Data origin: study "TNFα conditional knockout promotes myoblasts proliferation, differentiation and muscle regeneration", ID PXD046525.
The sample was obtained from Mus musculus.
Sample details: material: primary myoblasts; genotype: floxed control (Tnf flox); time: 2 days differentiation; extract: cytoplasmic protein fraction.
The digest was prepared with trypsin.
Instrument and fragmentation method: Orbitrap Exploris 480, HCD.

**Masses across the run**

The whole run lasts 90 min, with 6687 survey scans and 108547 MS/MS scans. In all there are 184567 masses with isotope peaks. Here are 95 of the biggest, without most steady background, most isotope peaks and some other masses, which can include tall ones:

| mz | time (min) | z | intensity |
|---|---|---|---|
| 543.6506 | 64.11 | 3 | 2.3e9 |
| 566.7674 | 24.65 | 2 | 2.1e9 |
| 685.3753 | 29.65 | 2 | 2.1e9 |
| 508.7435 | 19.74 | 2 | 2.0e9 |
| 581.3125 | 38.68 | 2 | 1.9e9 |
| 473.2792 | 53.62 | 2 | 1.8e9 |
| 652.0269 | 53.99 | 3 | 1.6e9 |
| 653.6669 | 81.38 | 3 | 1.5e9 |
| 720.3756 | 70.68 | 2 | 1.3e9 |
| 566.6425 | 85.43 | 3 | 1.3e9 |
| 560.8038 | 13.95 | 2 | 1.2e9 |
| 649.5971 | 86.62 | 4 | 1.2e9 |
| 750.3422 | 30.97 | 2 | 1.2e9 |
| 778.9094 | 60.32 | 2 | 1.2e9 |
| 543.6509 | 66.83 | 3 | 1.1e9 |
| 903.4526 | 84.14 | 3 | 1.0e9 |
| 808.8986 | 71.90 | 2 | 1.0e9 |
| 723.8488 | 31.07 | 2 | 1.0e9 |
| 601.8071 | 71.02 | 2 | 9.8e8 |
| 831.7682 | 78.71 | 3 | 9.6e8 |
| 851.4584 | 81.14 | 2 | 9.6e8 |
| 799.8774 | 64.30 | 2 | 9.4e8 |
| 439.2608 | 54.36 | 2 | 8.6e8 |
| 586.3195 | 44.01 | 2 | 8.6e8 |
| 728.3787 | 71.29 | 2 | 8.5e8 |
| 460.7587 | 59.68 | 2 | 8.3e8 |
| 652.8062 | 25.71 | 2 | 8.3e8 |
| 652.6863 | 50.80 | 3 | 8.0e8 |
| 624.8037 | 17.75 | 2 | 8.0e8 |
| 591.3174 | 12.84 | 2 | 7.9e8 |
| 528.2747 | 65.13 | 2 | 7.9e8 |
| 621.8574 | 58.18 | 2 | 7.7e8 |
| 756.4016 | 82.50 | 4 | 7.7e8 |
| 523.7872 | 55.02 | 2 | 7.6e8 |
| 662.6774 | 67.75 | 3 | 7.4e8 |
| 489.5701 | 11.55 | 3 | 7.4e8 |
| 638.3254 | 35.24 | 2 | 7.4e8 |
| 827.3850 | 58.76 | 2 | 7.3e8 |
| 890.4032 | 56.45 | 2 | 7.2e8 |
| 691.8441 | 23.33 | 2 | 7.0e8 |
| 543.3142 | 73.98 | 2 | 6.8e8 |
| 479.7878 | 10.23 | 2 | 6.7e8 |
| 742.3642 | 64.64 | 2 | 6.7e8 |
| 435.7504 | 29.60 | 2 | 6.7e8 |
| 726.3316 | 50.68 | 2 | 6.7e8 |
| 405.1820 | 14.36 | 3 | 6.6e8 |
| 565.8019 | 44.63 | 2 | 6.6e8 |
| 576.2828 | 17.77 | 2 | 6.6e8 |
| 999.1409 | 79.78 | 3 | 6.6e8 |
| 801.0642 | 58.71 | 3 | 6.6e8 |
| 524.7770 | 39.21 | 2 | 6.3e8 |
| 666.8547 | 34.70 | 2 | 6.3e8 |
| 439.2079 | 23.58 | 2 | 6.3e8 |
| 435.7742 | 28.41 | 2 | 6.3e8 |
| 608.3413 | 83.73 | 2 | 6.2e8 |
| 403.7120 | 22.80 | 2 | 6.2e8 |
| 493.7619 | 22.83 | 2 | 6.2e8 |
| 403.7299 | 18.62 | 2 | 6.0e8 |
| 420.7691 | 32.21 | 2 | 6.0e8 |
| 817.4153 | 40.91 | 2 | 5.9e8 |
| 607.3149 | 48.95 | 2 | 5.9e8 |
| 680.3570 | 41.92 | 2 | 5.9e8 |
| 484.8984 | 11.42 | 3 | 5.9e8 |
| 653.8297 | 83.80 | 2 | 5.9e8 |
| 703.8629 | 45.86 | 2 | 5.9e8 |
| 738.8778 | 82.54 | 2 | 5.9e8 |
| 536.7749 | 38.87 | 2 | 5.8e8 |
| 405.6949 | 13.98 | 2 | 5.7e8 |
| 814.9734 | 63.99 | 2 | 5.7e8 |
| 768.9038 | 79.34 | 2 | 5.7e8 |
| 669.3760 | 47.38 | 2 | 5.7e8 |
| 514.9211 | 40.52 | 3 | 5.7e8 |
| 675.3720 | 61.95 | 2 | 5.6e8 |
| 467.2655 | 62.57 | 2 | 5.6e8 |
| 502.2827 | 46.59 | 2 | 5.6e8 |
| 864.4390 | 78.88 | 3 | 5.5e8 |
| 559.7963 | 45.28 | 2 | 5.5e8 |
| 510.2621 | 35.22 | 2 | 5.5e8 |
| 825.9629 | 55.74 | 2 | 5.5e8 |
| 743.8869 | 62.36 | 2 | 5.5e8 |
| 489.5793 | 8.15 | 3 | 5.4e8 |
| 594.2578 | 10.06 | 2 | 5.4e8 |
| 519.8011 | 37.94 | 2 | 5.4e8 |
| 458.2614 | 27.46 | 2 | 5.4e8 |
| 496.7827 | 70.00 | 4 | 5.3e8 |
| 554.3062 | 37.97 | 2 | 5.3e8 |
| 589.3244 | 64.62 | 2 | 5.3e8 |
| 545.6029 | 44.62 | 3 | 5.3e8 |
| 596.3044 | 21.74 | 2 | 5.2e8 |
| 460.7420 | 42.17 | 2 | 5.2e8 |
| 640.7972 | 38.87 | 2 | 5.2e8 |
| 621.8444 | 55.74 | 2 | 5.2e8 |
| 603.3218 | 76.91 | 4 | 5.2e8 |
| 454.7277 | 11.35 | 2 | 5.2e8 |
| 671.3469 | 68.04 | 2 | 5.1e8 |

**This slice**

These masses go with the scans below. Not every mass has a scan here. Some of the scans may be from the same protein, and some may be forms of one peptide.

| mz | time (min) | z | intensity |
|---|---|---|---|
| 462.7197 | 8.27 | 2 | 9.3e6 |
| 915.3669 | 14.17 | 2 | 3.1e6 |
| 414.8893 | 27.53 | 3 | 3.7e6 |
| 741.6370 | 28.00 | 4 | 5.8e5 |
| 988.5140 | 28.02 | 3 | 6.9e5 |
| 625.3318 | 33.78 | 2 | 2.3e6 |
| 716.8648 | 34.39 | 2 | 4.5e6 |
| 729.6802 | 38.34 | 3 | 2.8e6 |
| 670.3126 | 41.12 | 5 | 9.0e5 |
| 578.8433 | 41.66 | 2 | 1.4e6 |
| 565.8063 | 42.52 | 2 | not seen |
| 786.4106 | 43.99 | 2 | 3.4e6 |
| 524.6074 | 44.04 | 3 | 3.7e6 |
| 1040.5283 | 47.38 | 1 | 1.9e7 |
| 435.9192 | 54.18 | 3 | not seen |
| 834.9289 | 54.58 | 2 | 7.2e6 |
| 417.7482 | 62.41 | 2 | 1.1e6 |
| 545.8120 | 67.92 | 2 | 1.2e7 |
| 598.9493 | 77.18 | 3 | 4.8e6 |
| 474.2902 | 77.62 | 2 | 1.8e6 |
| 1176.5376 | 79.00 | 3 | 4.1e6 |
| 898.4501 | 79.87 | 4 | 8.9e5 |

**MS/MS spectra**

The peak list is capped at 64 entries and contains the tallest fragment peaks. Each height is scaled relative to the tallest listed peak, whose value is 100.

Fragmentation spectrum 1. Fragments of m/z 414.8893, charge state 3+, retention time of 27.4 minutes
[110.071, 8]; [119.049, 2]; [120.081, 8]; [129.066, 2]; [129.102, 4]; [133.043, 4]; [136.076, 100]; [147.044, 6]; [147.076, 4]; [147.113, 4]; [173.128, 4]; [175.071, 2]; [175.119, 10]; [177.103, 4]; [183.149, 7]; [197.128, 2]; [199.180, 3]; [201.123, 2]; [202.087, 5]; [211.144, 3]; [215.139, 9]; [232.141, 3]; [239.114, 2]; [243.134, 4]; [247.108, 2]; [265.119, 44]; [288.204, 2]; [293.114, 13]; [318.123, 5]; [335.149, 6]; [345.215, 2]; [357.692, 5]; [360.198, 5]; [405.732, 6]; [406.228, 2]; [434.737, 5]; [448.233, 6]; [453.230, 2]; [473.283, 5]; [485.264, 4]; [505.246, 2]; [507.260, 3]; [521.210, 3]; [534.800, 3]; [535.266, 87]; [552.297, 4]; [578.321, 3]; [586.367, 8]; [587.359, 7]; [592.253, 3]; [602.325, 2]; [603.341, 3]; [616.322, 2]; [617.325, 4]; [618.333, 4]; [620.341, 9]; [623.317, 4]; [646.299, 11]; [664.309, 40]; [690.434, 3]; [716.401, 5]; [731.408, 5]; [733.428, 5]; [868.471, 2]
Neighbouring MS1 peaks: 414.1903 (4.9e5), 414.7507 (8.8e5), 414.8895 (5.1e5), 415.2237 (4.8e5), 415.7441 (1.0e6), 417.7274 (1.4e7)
Fragment annotation: 147.113 y1 +K, 345.215 y3 +PT, 505.246 y4 +C[+57.0215], 618.333 y5 +L, 731.408 y6 +L, 868.471 y7 +H, 434.737 y7++, 485.264 y8++ +T, 534.800 y9++ +V, 578.321 y10++ +S, 175.071 b2 +SS, 129.102 y1-H2O, 357.692 y6-NH3++, 147.076 a2, 110.071 immonium H, 133.043 immonium C(cam)
Suggested sequence: SSVTHLLC[+57.0215]PTK
Probability: 0.90
Next best: none in contention

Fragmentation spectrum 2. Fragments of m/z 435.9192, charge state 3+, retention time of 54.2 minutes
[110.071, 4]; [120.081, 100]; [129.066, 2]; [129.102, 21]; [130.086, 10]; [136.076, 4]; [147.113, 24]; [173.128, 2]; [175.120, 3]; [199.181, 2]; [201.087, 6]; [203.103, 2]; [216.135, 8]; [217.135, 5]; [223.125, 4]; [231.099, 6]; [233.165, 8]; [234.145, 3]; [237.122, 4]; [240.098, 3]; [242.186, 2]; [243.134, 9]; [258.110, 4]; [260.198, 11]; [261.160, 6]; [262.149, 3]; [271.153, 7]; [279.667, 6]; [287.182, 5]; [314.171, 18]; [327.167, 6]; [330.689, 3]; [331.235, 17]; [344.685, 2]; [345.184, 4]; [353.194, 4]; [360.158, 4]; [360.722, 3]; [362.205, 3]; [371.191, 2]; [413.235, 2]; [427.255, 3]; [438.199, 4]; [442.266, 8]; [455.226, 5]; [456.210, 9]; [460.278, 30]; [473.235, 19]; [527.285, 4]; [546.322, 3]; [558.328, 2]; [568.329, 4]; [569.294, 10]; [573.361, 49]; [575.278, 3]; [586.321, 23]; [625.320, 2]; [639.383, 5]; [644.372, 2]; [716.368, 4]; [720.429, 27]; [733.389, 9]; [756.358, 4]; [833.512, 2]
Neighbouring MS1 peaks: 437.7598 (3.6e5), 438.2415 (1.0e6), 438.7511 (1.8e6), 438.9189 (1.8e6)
Fragment annotation: 147.113 y1 +K, 260.198 y2 +L, 331.235 y3 +A, 460.278 y4 +E, 573.361 y5 +L, 287.182 y5++, 720.429 y6 +F, 360.722 y6++, 833.512 y7 +L, 216.135 b2 +SK, 473.235 b4 +EQ, 237.122 b4++, 586.321 b5 +L, 733.389 b6 +F, 129.102 y1-H2O, 130.086 y1-NH3, 242.186 y2-H2O, 442.266 y4-H2O, 327.167 b3-H2O, 455.226 b4-H2O, 456.210 b4-NH3, 569.294 b5-NH3, 716.368 b6-NH3, 558.328 a5, 201.087 internal-EA, 233.165 internal-LF-CO, 240.098 internal-EQ-H2O, 243.134 internal-LE, 258.110 internal-EQ, 261.160 internal-LF, 314.171 internal-LEA, 371.191 internal-EQL, 427.255 internal-LEAL, 120.081 immonium F
Suggested sequence: SKEQLFLEALK
Probability: 0.99
Next best: none in contention

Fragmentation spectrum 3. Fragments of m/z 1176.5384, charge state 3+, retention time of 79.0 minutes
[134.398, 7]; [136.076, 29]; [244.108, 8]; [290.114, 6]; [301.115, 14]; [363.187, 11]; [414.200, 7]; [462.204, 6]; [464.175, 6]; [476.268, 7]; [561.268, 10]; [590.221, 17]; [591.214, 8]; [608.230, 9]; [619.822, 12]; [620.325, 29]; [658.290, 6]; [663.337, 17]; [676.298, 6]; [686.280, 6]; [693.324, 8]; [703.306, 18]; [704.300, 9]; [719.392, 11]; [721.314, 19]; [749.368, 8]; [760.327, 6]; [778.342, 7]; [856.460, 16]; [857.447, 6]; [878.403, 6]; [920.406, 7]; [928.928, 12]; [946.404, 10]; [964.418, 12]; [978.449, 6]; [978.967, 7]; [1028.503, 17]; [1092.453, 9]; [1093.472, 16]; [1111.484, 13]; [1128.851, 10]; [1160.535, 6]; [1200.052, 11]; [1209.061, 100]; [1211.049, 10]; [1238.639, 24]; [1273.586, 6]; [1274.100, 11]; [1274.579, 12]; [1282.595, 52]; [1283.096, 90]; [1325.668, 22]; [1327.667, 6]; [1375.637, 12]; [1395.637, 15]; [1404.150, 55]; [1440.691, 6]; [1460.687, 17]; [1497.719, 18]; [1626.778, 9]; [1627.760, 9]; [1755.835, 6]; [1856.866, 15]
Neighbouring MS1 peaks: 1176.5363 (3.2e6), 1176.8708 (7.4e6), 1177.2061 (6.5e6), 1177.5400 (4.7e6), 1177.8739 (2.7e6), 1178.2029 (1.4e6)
Fragment annotation: 363.187 y3 +SEK, 476.268 y4 +L, 620.325 y6 +GS, 719.392 y7 +V, 856.460 y8 +H, 1028.503 y10 +GD, 1238.639 y12 +PL, 619.822 y12++, 1325.668 y13 +S, 663.337 y13++, 1440.691 y14 +D, 1497.719 y15 +G, 749.368 y15++, 1626.778 y16 +E, 878.403 y17++ +E, 1856.866 y18 +T, 928.928 y18++, 1160.535 y22++, 1209.061 y23++ +P, 1282.595 y24++ +F, 1375.637 y25++ +W, 1404.150 y26++ +G, 1460.687 y27++ +I, 608.230 b6, 721.314 b7 +I, 778.342 b8 +G, 964.418 b9 +W, 1111.484 b10 +F, 920.406 y18-NH3++, 1200.052 y23-H2O++, 1273.586 y24-H2O++, 1395.637 y26-NH3++, 290.114 b3-H2O, 590.221 b6-H2O, 591.214 b6-NH3, 703.306 b7-H2O, 760.327 b8-H2O, 946.404 b9-H2O, 1093.472 b10-H2O, 693.324 a7, 244.108 internal-GW, 301.115 internal-N[+0.9840]GQ, 414.200 internal-N[+0.9840]GQI, 464.175 internal-YN[+0.9840]GQ, 561.268 internal-PSNYV, 136.076 immonium Y, 1283.096 y24++ M+1
Suggested sequence: GSYN[+0.9840]GQIGWFPSNYVTEEGDSPLGDHVGSLSEK
Probability: 0.95
Next best: none in contention

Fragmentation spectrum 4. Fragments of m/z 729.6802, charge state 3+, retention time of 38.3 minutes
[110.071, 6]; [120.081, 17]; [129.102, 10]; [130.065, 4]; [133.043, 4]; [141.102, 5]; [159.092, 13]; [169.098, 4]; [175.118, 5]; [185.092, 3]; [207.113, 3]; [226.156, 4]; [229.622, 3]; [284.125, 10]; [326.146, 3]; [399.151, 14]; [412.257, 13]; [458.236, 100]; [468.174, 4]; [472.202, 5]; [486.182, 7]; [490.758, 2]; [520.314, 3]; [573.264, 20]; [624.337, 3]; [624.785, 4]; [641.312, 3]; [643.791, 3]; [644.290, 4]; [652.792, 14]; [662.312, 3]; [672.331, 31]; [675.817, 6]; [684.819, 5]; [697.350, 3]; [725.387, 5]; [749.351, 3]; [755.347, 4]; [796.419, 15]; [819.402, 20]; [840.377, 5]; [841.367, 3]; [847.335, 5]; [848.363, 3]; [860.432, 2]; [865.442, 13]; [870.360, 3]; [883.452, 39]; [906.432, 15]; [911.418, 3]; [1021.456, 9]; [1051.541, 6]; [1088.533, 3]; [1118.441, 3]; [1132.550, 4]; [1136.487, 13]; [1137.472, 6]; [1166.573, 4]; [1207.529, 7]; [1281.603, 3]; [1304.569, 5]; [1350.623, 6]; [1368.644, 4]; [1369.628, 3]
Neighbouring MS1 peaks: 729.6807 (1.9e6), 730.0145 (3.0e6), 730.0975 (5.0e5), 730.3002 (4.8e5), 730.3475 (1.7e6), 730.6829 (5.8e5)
Fragment annotation: 175.118 y1 +R, 458.236 y4 +PGE, 229.622 y4++, 573.264 y5 +D, 672.331 y6 +V, 819.402 y7 +F, 906.432 y8 +S, 1021.456 y9 +D, 1136.487 y10 +D, 1207.529 y11 +A, 1304.569 y12 +P, 652.792 y12++, 226.156 b2 +KP, 412.257 b4 +SV, 624.337 b6 +PD, 725.387 b7 +T, 796.419 b8 +A, 883.452 b9 +S, 490.758 b10++ +P, 1051.541 b11 +A, 1166.573 b12 +D, 1281.603 b13 +D, 641.312 b13++, 1368.644 b14 +S, 684.819 b14++, 643.791 y12-H2O++, 865.442 b9-H2O, 1350.623 b14-H2O, 675.817 b14-H2O++, 749.351 b15-H2O++, 141.102 internal-PA-CO, 169.098 internal-PA, 185.092 internal-PS, 284.125 internal-PAD, 399.151 internal-PADD, 472.202 internal-PDTAS, 486.182 internal-PADDS, 120.081 immonium F, 644.290 y12-H2O++ M+1
Suggested sequence: KPSVPDTASPADDSFVDPGER
Probability: 0.99
Next best: none in contention

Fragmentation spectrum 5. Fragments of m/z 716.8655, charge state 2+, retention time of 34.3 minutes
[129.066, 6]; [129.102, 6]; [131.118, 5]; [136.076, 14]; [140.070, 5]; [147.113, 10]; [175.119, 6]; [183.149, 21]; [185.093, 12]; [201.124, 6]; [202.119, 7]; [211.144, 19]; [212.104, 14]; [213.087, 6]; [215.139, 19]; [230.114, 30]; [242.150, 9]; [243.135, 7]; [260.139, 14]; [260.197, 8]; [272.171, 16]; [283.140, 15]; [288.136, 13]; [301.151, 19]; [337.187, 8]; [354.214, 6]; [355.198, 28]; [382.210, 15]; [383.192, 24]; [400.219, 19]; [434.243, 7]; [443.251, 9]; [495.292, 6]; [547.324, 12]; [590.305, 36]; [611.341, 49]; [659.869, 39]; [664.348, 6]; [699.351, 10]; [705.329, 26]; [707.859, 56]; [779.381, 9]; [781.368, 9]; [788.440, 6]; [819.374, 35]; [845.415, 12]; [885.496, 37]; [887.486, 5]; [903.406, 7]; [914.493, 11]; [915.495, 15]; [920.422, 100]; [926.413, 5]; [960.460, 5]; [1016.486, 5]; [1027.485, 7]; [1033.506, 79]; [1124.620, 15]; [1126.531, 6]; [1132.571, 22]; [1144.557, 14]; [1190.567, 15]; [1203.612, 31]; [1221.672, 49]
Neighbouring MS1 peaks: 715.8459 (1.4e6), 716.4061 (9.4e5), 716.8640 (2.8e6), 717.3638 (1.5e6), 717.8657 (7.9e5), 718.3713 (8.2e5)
Fragment annotation: 175.119 y1 +R, 272.171 y2 +P, 590.305 y5 +GFN, 705.329 y6 +N[+0.9840], 819.374 y7 +N, 920.422 y8 +T, 1033.506 y9 +I, 1132.571 y10 +V, 1203.612 y11 +A, 230.114 b2 +QT, 301.151 b3 +A, 400.219 b4 +V, 1016.486 y9-NH3, 212.104 b2-H2O, 213.087 b2-NH3, 283.140 b3-H2O, 382.210 b4-H2O, 383.192 b4-NH3, 495.292 b5-H2O, 202.119 a2, 707.859 prec-H2O++, 215.139 internal-IT
Suggested sequence: QTAVITNN[+0.9840]GFNPR
Probability: 0.99
Next best: none in contention

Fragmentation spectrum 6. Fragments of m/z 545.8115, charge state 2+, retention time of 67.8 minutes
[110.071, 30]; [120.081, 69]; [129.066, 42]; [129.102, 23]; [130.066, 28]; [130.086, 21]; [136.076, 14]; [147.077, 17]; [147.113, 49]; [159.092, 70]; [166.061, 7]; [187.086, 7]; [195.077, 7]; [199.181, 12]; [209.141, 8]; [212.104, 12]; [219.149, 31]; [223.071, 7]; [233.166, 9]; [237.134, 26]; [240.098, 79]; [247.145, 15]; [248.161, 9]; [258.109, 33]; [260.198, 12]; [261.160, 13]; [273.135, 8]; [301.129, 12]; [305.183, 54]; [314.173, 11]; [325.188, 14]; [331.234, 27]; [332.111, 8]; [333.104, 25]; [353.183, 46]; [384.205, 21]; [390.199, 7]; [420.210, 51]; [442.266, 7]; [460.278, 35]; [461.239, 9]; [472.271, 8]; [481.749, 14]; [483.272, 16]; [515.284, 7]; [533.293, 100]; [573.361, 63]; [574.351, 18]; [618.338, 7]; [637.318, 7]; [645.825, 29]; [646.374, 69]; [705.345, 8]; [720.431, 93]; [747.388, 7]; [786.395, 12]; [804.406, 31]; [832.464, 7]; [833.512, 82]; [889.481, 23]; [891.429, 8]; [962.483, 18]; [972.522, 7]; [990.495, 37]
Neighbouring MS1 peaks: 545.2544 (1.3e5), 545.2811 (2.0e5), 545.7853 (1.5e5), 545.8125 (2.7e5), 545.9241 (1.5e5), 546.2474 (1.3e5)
Compared with scan 2, this peptide measures about 215.13 Da lighter. Recurring here: scan 2's y1, y2, y3, y4, y5, y6 and y7. Moved by the same mass: scan 2's b4 to 258.109 (b2 here).
Fragment annotation: 147.113 y1 +K, 260.198 y2 +L, 331.234 y3 +A, 460.278 y4 +E, 573.361 y5 +L, 720.431 y6 +F, 833.512 y7 +L, 258.109 b2 +EQ, 129.102 y1-H2O, 130.086 y1-NH3, 442.266 y4-H2O, 240.098 b2-H2O, 353.183 b3-H2O, 314.173 internal-LEA, 461.239 internal-FLEA, 120.081 immonium F
Suggested sequence: EQLFLEALK
Probability: 0.99
Next best: none in contention
Another precursor seems to contribute: VFVHYTGWLLDGTK, 3+, precursor 545.96. Ions: 247.145 b2, 248.161 y2, 305.183 y3, 420.210 y4, 483.272 b4, 533.293 y5, 646.374 y6, 747.388 b6, 804.406 b7, 832.464 y7, 889.481 y8

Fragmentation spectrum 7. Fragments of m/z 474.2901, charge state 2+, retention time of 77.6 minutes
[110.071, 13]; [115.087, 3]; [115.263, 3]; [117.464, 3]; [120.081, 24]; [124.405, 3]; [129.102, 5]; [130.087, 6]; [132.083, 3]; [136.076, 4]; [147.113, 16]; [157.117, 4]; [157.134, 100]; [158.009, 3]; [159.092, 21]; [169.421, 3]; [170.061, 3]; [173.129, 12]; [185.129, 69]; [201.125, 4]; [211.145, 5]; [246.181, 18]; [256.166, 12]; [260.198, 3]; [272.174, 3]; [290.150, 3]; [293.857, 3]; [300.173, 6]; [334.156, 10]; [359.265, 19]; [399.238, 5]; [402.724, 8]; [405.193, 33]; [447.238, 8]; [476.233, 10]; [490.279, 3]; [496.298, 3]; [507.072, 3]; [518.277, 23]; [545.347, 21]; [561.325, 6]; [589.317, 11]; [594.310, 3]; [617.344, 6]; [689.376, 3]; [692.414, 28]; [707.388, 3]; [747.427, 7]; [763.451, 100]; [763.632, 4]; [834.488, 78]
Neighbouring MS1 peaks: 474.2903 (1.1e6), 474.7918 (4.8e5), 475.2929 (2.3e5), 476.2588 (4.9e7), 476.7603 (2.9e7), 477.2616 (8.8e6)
Fragment annotation: 147.113 y1 +K, 246.181 y2 +V, 359.265 y3 +L, 545.347 y4 +W, 692.414 y5 +F, 763.451 y6 +A, 834.488 y7 +A, 185.129 b2 +LA, 256.166 b3 +A, 589.317 b5 +FW, 129.102 y1-H2O, 130.087 y1-NH3, 157.134 a2, 272.174 internal-WL-CO, 290.150 internal-AAF, 300.173 internal-WL, 334.156 internal-FW, 399.238 internal-WLV, 405.193 internal-AFW, 447.238 internal-FWL, 476.233 internal-AAFW, 518.277 internal-AFWL, 120.081 immonium F, 159.092 immonium W
Suggested sequence: LAAFWLVK
Probability: 0.99
Next best: none in contention

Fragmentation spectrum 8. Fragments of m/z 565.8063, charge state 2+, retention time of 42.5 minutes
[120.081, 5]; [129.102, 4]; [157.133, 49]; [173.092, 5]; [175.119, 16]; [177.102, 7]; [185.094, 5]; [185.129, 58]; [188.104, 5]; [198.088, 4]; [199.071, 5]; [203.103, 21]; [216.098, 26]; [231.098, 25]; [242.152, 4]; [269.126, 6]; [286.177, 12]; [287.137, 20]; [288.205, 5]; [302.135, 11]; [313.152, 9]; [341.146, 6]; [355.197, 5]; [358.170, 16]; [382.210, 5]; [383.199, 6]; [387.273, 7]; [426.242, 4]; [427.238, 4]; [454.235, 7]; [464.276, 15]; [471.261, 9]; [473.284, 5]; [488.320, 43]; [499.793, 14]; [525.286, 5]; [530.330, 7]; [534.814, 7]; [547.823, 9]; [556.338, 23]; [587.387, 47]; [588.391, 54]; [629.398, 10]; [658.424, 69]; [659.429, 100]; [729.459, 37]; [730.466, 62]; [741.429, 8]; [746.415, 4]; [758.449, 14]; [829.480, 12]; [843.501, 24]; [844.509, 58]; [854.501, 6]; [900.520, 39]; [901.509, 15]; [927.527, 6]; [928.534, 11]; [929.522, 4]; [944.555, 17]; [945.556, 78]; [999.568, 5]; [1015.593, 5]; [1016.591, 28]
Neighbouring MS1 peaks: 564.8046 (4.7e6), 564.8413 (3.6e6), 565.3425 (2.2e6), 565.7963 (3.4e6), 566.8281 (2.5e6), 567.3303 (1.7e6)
Fragment annotation: 175.119 y1 +R, 530.330 y4 +LLE, 629.398 y5 +V, 758.449 y6 +E, 829.480 y7 +A, 900.520 y8 +A, 231.098 b2 +TE, 302.135 b3 +A, 287.137 y2-NH3, 203.103 a2
Suggested sequence: TEAAEVLLER
Probability: 0.90
Next best: none in contention

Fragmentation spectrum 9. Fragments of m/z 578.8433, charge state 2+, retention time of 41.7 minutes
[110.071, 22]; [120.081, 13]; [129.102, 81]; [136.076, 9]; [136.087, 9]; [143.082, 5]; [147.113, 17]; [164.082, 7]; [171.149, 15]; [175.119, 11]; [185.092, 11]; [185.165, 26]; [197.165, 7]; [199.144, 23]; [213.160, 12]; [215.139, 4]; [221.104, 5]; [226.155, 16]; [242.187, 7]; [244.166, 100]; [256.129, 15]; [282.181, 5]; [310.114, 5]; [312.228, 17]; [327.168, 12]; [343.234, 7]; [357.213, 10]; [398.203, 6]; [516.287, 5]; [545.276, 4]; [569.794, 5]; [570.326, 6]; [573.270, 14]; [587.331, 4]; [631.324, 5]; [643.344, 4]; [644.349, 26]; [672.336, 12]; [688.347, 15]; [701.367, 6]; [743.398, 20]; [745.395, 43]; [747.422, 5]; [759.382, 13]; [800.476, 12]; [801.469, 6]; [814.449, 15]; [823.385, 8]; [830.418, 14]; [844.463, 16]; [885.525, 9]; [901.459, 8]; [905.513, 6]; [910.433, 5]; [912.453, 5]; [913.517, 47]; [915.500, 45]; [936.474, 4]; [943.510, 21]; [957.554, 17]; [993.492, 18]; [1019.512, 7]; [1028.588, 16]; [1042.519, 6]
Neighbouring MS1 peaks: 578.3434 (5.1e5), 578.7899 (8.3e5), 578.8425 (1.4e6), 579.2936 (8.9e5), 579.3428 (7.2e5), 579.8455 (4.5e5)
Fragment annotation: 147.113 y1 +K, 244.166 y2 +P, 343.234 y3 +V, 800.476 y8, 915.500 y9 +N[+0.9840], 1028.588 y10 +I, 242.187 b2 +KI, 357.213 b3 +N[+0.9840], 545.276 b5 +GM, 644.349 b6 +V, 701.367 b7 +G, 814.449 b8 +L, 913.517 b9 +V, 129.102 y1-H2O, 226.155 y2-H2O, 885.525 a9, 570.326 prec-NH3++
Suggested sequence: KIN[+0.9840]GMVGLVPK
Probability: 0.99
Next best: none in contention

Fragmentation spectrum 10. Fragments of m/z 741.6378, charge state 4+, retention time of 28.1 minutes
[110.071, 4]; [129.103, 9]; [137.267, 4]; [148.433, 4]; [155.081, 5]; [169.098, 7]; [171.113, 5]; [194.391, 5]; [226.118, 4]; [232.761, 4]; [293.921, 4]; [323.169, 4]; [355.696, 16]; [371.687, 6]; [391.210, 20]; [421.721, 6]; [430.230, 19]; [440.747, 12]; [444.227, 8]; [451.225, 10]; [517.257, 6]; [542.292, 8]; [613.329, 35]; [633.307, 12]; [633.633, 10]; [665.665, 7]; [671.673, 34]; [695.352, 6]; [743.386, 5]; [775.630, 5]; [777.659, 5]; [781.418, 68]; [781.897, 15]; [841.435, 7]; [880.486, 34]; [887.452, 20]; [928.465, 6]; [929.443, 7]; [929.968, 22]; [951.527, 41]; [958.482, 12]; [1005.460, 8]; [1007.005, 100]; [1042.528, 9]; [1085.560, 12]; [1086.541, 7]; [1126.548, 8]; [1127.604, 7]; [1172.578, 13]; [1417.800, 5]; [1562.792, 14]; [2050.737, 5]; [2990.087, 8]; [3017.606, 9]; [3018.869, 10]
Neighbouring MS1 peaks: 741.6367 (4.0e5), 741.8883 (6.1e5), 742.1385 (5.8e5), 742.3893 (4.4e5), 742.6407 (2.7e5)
Fragment annotation: 430.230 y4, 517.257 y5 +S, 887.452 y9, 444.227 y9++, 1085.560 y11 +PT, 1172.578 y12 +S, 1562.792 y16, 781.897 y16++, 929.968 y19++ +PAQ, 958.482 y20++ +G, 1007.005 y21++ +P, 671.673 y21+++, 1042.528 y22++ +A, 695.352 y22+++, 542.292 b6, 613.329 b7 +A, 355.696 b8++ +P, 781.418 b9 +A, 391.210 b9++, 880.486 b10 +V, 440.747 b10++, 951.527 b11 +A, 129.103 y1-H2O, 155.081 internal-PG, 169.098 internal-AP, 171.113 internal-AV, 226.118 internal-QP, 323.169 internal-APGP, 110.071 immonium H
Suggested sequence: KAEAAAAPAVAPGPAQPGHVSPTPATTSPGEK
Probability: 0.90
Next best: none in contention

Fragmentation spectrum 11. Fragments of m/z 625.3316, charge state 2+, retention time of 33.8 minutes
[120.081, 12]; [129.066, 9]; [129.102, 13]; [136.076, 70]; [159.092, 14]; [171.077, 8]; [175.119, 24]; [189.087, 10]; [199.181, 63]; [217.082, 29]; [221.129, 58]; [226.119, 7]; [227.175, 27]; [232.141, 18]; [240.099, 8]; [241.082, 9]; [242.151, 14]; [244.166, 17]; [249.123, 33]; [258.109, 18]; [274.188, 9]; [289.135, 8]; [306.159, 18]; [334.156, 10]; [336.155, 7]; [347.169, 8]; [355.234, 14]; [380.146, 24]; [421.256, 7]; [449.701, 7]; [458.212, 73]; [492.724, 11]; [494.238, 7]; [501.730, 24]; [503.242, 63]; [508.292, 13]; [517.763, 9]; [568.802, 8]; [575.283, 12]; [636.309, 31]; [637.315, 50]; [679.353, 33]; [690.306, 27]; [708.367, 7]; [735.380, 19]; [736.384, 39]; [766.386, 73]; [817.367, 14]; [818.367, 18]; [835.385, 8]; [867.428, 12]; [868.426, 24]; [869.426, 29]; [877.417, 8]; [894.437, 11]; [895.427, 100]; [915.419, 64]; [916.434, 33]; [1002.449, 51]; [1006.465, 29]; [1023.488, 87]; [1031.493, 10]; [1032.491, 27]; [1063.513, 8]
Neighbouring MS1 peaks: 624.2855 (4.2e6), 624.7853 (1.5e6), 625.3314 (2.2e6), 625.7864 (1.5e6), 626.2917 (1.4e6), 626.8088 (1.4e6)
Fragment annotation: 175.119 y1 +R, 274.188 y2 +V, 421.256 y3 +F, 508.292 y4 +S, 679.353 y6 +GN, 766.386 y7 +S, 895.427 y8 +E, 1023.488 y9 +Q, 227.175 b2 +LL, 355.234 b3 +Q, 877.417 y8-H2O, 1006.465 y9-NH3, 503.242 y9-H2O++, 199.181 a2, 120.081 immonium F
Suggested sequence: LLQESGNSFVR
Probability: 0.99
Next best: none in contention
Another precursor seems to contribute: TFSPQDLDDGR, 2+, precursor 625.79. Ions: 232.141 y2, 249.123 b2, 336.155 b3, 347.169 y3, 575.283 y5, 690.306 y6, 818.367 y7, 915.419 y8, 1002.449 y9

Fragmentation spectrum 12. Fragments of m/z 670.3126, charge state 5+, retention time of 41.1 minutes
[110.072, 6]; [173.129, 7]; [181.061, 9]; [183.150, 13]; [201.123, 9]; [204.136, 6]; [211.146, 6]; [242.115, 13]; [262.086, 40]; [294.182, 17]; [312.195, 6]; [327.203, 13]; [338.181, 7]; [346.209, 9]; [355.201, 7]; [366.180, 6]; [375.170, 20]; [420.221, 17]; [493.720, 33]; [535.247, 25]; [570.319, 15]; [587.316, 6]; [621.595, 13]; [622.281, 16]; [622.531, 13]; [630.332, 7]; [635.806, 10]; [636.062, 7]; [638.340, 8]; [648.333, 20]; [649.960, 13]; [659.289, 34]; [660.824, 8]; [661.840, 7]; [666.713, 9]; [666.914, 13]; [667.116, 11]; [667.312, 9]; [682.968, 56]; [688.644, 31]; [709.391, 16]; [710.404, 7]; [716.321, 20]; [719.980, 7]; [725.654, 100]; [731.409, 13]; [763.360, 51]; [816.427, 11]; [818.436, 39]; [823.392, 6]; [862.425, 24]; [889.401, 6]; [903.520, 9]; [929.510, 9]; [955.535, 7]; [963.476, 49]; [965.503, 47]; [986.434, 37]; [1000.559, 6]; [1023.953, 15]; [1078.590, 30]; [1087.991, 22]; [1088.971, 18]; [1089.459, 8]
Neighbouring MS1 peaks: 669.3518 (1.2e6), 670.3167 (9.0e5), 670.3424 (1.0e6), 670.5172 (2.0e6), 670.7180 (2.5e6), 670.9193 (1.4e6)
Fragment annotation: 420.221 y4, 535.247 y5 +D, 648.333 y6 +L, 763.360 y7 +D, 862.425 y8 +V, 963.476 y9 +T, 587.316 y11++ +PL, 621.595 b15+++, 659.289 b16+++ +L, 1023.953 b17++ +A, 682.968 b17+++, 725.654 b18+++ +Q, 666.713 prec-H2O^5, 666.914 prec-NH3^5, 173.129 internal-TV-CO, 183.150 internal-PL-CO, 201.123 internal-TV, 211.146 internal-PL, 294.182 internal-PLT-H2O, 312.195 internal-PLT, 366.180 internal-VEH, 110.072 immonium H, 667.116 prec-NH3^5 M+1, 667.312 prec-NH3^5 M+2
Suggested sequence: RGDEHHYQC[+57.0215]QVEHEGLAQPLTVDLDSSAR
Probability: 0.90
Next best: none in contention

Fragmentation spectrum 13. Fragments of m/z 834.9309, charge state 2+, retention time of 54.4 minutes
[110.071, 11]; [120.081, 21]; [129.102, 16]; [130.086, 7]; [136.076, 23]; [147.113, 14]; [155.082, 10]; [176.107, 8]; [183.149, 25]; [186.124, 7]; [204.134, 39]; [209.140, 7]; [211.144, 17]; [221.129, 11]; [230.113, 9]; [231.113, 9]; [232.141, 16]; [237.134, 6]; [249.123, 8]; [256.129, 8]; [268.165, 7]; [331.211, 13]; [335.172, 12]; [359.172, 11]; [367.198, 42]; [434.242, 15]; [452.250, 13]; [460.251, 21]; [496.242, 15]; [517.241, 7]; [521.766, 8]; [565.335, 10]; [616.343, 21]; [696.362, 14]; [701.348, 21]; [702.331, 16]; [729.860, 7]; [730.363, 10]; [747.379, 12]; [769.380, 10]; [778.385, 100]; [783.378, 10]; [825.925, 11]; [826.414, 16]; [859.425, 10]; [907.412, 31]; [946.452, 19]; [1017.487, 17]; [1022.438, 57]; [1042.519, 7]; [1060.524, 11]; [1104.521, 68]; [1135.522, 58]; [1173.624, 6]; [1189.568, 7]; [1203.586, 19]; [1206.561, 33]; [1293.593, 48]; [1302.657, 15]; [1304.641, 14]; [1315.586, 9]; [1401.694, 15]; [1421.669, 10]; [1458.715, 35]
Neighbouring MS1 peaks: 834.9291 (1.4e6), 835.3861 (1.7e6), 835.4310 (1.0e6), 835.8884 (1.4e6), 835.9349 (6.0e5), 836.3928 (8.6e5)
Fragment annotation: 147.113 y1 +K, 204.134 y2 +G, 367.198 y3 +Y, 496.242 y4 +E, 696.362 y6 +SL, 859.425 y7 +Y, 946.452 y8 +S, 1017.487 y9 +A, 1104.521 y10 +S, 1203.586 y11 +V, 1304.641 y12 +T, 1401.694 y13 +P, 701.348 y13++, 1458.715 y14 +G, 729.860 y14++, 778.385 y15++ +P, 211.144 b2 +LP, 268.165 b3 +G, 565.335 b6 +PTV, 1060.524 b11, 1173.624 b12 +L, 1302.657 b13 +E, 129.102 y1-H2O, 130.086 y1-NH3, 186.124 y2-H2O, 769.380 y15-H2O++, 1042.519 b11-H2O, 183.149 a2, 825.925 prec-H2O++, 826.414 prec-NH3++, 155.082 internal-PG, 256.129 internal-GPT, 452.250 internal-PGPTV, 136.076 immonium Y, 730.363 y14++ M+1
Suggested sequence: LPGPTVSASYSLEYGK
Probability: 0.99
Next best: none in contention
Another precursor seems to contribute: FTQSALDC[+57.0215]MGVEVGR, 2+, precursor 835.39. Ions: 232.141 y2, 249.123 b2, 331.211 y3, 460.251 y4, 616.343 y6, 747.379 y7, 907.412 y8, 1022.438 y9, 1135.522 y10, 1206.561 y11, 1293.593 y12

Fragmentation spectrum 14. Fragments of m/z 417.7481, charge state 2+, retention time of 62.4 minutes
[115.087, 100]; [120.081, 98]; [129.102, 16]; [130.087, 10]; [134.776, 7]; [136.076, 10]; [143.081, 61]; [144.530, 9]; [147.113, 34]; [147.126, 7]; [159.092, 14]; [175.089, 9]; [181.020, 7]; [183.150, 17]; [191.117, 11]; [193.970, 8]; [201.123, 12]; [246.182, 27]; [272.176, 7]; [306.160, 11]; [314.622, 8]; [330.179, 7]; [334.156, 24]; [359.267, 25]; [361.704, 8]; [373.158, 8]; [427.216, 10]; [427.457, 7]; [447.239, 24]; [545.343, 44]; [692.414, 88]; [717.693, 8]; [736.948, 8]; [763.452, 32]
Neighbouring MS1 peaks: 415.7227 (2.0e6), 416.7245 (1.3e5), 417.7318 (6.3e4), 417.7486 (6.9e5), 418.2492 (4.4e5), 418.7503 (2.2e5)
Compared with scan 7, the neutral mass is about 113.08 Da lighter. Shared peaks include scan 7's y1, y2, y3, y4, y5 and y6. Shifted by that mass: scan 7's b3 to 143.081 (b2 here).
Fragment annotation: 147.113 y1 +K, 246.182 y2 +V, 359.267 y3 +L, 545.343 y4 +W, 692.414 y5 +F, 763.452 y6 +A, 143.081 b2 +AA, 129.102 y1-H2O, 130.087 y1-NH3, 115.087 a2, 306.160 internal-FW-CO, 334.156 internal-FW, 447.239 internal-FWL, 120.081 immonium F, 159.092 immonium W
Suggested sequence: AAFWLVK
Probability: 0.99
Next best: none in contention

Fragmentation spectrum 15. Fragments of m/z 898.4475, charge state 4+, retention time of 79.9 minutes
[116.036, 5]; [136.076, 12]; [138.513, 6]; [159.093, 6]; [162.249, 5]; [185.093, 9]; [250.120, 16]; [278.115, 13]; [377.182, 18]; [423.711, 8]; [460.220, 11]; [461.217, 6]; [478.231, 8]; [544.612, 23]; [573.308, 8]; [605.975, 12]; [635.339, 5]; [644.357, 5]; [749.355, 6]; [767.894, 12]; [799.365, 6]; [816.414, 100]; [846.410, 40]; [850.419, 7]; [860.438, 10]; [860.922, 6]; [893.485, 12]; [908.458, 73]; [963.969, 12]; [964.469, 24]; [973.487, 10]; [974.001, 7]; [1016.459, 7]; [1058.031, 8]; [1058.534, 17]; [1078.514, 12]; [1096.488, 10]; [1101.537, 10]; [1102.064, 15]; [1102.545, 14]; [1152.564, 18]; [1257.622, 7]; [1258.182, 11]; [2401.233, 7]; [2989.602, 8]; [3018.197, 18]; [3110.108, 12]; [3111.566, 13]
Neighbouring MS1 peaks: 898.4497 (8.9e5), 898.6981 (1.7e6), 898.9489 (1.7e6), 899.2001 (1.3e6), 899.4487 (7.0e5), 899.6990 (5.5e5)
Fragment annotation: 767.894 y13++, 816.414 y14++ +P, 544.612 y14+++, 908.458 y16++ +PS, 605.975 y16+++, 1058.031 y19++ +GLE, 1101.537 y20++ +S, 278.115 b2 +NY, 377.182 b3 +V, 478.231 b4 +T, 850.419 b7 +IMQ, 964.469 b8 +N, 1078.514 b9 +N, 963.969 y17-H2O++, 460.220 b4-H2O, 573.308 b5-H2O, 250.120 a2, 185.093 internal-PS, 136.076 immonium Y, 1058.534 y19++ M+1
Suggested sequence: NYVTIMQNNPLTSGLEPSPPQC[+57.0215]DYIRPSLTGK
Probability: 0.90
Next best: none in contention

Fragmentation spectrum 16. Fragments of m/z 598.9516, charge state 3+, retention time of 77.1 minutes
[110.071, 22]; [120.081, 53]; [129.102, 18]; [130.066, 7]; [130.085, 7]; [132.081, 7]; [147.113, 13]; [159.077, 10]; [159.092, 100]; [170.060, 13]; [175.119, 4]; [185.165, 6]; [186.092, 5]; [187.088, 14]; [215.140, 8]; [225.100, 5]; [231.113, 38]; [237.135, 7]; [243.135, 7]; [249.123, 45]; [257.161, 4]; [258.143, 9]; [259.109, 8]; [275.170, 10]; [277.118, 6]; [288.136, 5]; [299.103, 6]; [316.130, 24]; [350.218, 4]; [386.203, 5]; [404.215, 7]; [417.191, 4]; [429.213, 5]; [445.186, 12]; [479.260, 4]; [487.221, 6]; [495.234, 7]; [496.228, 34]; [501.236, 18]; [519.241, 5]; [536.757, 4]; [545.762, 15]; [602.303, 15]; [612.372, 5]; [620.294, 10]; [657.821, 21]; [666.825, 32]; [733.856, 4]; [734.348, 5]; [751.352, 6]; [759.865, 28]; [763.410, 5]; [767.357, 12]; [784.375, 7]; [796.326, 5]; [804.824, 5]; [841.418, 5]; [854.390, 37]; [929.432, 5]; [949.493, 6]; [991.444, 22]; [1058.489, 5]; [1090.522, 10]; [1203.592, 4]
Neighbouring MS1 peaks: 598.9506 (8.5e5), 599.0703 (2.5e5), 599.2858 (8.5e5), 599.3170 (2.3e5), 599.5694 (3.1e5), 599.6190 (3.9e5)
Fragment annotation: 147.113 y1 +K, 275.170 y2 +Q, 404.215 y3 +E, 519.241 y4 +D, 620.294 y5 +T, 767.357 y6 +F, 854.390 y7 +S, 991.444 y8 +H, 496.228 y8++, 1090.522 y9 +V, 545.762 y9++, 1203.592 y10 +I, 602.303 y10++, 666.825 y11++ +E, 759.865 y12++ +W, 277.118 b2 +EF, 129.102 y1-H2O, 130.085 y1-NH3, 257.161 y2-H2O, 258.143 y2-NH3, 386.203 y3-H2O, 487.221 y8-H2O++, 536.757 y9-H2O++, 657.821 y11-H2O++, 751.352 y12-NH3++, 259.109 b2-H2O, 445.186 b3-H2O, 249.123 a2, 215.140 internal-EI-CO, 225.100 internal-HS, 237.135 internal-VH, 243.135 internal-EI, 288.136 internal-WE-CO, 316.130 internal-WE, 350.218 internal-IVH, 429.213 internal-WEI, 479.260 internal-EIVH, 110.071 immonium H, 120.081 immonium F, 159.092 immonium W
Suggested sequence: EFWEIVHSFTDEQK
Probability: 0.99
Next best: none in contention

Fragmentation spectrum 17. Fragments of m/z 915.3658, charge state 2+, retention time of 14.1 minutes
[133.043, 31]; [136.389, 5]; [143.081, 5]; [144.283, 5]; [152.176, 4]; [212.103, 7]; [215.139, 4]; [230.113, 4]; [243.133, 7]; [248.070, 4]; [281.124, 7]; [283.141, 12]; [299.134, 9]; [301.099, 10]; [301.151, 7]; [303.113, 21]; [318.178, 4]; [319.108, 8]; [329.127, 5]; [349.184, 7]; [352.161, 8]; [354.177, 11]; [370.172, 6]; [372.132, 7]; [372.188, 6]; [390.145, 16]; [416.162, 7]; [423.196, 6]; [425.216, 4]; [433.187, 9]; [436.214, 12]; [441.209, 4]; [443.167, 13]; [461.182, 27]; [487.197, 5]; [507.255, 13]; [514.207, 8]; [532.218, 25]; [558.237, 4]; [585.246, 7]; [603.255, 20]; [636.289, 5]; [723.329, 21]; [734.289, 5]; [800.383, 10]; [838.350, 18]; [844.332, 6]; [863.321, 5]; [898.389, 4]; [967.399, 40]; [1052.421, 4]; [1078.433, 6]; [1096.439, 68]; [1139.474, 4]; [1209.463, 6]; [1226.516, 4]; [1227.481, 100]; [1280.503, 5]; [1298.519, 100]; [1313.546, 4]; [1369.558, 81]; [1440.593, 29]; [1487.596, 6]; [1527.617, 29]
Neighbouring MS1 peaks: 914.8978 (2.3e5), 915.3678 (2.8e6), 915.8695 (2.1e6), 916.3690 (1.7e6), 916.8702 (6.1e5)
Fragment annotation: 349.184 y3 +SSR, 436.214 y4 +S, 507.255 y5 +A, 636.289 y6 +E, 723.329 y7 +S, 838.350 y8 +D, 967.399 y9 +E, 1096.439 y10 +E, 1227.481 y11 +M, 1298.519 y12 +A, 1369.558 y13 +A, 1440.593 y14 +A, 1527.617 y15 +S, 844.332 y16++ +C[+57.0215], 143.081 b2 +AA, 303.113 b3 +C[+57.0215], 390.145 b4 +S, 461.182 b5 +A, 532.218 b6 +A, 603.255 b7 +A, 734.289 b8 +M, 1078.433 y10-H2O, 1209.463 y11-H2O, 1280.503 y12-H2O, 372.132 b4-H2O, 443.167 b5-H2O, 514.207 b6-H2O, 585.246 b7-H2O, 433.187 a5, 212.103 internal-SAA-H2O, 230.113 internal-SAA, 248.070 internal-C[+57.0215]S, 301.099 internal-AC[+57.0215]S-H2O, 301.151 internal-SAAA, 319.108 internal-AC[+57.0215]S, 133.043 immonium C(cam)
Suggested sequence: AAC[+57.0215]SAAAMEEDSEASSSR
Probability: 0.99
Next best: none in contention

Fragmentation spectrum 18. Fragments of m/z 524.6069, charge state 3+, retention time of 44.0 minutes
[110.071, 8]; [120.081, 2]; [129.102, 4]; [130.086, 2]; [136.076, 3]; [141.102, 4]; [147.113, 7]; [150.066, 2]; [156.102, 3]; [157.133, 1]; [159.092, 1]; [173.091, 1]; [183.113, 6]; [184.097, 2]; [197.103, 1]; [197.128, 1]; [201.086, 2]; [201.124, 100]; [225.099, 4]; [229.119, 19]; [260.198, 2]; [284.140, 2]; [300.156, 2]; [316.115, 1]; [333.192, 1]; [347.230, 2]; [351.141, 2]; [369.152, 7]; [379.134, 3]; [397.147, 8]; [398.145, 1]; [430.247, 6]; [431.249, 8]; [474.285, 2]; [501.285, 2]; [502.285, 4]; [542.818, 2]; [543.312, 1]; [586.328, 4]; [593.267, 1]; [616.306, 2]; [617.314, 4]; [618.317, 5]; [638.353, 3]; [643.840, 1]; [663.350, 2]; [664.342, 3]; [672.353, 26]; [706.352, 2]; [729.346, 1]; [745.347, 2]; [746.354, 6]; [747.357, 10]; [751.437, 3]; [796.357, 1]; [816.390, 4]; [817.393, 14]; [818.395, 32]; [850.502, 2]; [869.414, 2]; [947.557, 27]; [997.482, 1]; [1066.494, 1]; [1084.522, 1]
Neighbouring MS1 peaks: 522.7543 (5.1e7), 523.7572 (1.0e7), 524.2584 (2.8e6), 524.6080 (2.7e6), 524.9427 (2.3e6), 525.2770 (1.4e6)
Fragment annotation: 147.113 y1 +K, 260.198 y2 +L, 347.230 y3 +S, 638.353 y5 +YQ, 751.437 y6 +L, 850.502 y7 +V, 947.557 y8 +P, 474.285 y8++, 586.328 y10++ +SH, 643.840 y11++ +D, 672.353 y12++ +G, 229.119 b2 +DL, 129.102 y1-H2O, 130.086 y1-NH3, 663.350 y12-H2O++, 201.124 a2, 197.103 internal-SH-CO, 197.128 internal-PV, 225.099 internal-SH, 397.147 internal-GDSH, 110.071 immonium H, 136.076 immonium Y
Suggested sequence: DLGDSHPVLYQSLK
Probability: 0.99
Next best: none in contention

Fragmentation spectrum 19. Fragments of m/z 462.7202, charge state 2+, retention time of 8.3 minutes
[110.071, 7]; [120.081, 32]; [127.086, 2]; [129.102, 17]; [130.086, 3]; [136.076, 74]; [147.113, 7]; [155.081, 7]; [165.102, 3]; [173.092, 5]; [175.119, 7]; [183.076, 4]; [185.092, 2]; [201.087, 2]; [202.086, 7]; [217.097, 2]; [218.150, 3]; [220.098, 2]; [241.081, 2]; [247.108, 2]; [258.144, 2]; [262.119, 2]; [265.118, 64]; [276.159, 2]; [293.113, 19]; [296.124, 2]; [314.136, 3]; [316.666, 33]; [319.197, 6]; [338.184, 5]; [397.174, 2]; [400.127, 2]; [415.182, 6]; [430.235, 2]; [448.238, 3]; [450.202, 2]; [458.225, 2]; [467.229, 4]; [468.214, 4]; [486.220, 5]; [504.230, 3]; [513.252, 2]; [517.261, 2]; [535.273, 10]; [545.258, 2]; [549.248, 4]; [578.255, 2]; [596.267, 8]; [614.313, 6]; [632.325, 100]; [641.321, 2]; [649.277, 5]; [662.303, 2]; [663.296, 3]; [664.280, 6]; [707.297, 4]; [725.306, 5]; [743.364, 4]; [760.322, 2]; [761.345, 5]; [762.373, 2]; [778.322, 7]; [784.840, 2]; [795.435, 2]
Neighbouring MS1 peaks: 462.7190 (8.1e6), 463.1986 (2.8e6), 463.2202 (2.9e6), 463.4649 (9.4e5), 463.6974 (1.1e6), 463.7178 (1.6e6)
Fragment annotation: 147.113 y1 +K, 218.150 y2 +A, 319.197 y3 +T, 448.238 y4 +E, 535.273 y5 +S, 632.325 y6 +P, 316.666 y6++, 293.113 b2 +YE, 778.322 b7, 129.102 y1-H2O, 130.086 y1-NH3, 517.261 y5-H2O, 614.313 y6-H2O, 743.364 y7-H2O, 760.322 b7-H2O, 265.118 a2, 155.081 internal-TA-H2O, 173.092 internal-TA, 185.092 internal-PS, 296.124 internal-EPS-H2O, 314.136 internal-EPS, 415.182 internal-PSET, 486.220 internal-PSETA, 136.076 immonium Y
Suggested sequence: YEPSETAK
Probability: 0.95
Next best: none in contention

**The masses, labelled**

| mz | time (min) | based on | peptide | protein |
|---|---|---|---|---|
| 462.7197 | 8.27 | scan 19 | YEPSETAK | Plcd1 |
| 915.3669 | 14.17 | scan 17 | AAC[+57.0215]SAAAMEEDSEASSSR | Ube3a |
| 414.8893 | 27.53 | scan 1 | SSVTHLLC[+57.0215]PTK | Slc38a2 |
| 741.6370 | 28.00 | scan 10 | KAEAAAAPAVAPGPAQPGHVSPTPATTSPGEK | Numbl |
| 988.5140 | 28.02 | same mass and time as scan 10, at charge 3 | KAEAAAAPAVAPGPAQPGHVSPTPATTSPGEK | Numbl |
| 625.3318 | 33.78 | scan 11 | LLQESGNSFVR | Plcd1 |
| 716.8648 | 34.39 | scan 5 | QTAVITNN[+0.9840]GFNPR | Plcd1 |
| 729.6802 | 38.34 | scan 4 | KPSVPDTASPADDSFVDPGER | Nck1 |
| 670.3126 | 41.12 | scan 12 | RGDEHHYQC[+57.0215]QVEHEGLAQPLTVDLDSSAR | Fcgrt |
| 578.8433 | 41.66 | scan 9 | KIN[+0.9840]GMVGLVPK | Nck1 |
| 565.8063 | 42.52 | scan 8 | TEAAEVLLER | Hibch |
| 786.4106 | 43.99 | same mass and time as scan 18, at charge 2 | DLGDSHPVLYQSLK | Ube3a |
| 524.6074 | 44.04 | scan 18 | DLGDSHPVLYQSLK | Ube3a |
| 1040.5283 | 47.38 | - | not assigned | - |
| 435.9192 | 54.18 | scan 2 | SKEQLFLEALK | Fcgrt |
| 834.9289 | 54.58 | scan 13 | LPGPTVSASYSLEYGK | Aprt |
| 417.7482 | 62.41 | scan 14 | AAFWLVK | Rmdn1 |
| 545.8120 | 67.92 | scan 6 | EQLFLEALK | Fcgrt |
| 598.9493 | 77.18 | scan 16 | EFWEIVHSFTDEQK | Ube3a |
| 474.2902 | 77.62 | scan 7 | LAAFWLVK | Rmdn1 |
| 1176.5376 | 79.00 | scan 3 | GSYN[+0.9840]GQIGWFPSNYVTEEGDSPLGDHVGSLSEK | Nck1 |
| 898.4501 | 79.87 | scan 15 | NYVTIMQNNPLTSGLEPSPPQC[+57.0215]DYIRPSLTGK | Nck1 |

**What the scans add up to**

- Scans 2, 6 and 12: 3 peptides of IgG receptor FcRn large subunit p51 (Fcgrt, Q61559). These scans cover residues 91-101 and 267-295 of its 365 residues.
- Scans 3, 4, 9 and 15: 4 peptides of SH2/SH3 adapter protein Nck1 (Nck1, Q99M51). These scans cover residues 83-103, 146-178 and 234-276 of its 377 residues.
- Scans 5, 11 and 19: 3 peptides of 1-phosphatidylinositol 4,5-bisphosphate phosphodiesterase delta-1 (Plcd1, Q8R3B1). These scans cover residues 258-265, 531-541 and 671-683 of its 756 residues.
- Scans 7 and 14: 2 peptides of Regulator of microtubule dynamics protein 1 (Rmdn1, Q9DCV4). These scans cover residues 273-280 of its 305 residues.
- Scans 16, 17 and 18: 3 peptides of Ubiquitin-protein ligase E3A (Ube3a, O08759). These scans cover residues 191-208, 645-658 and 784-797 of its 870 residues.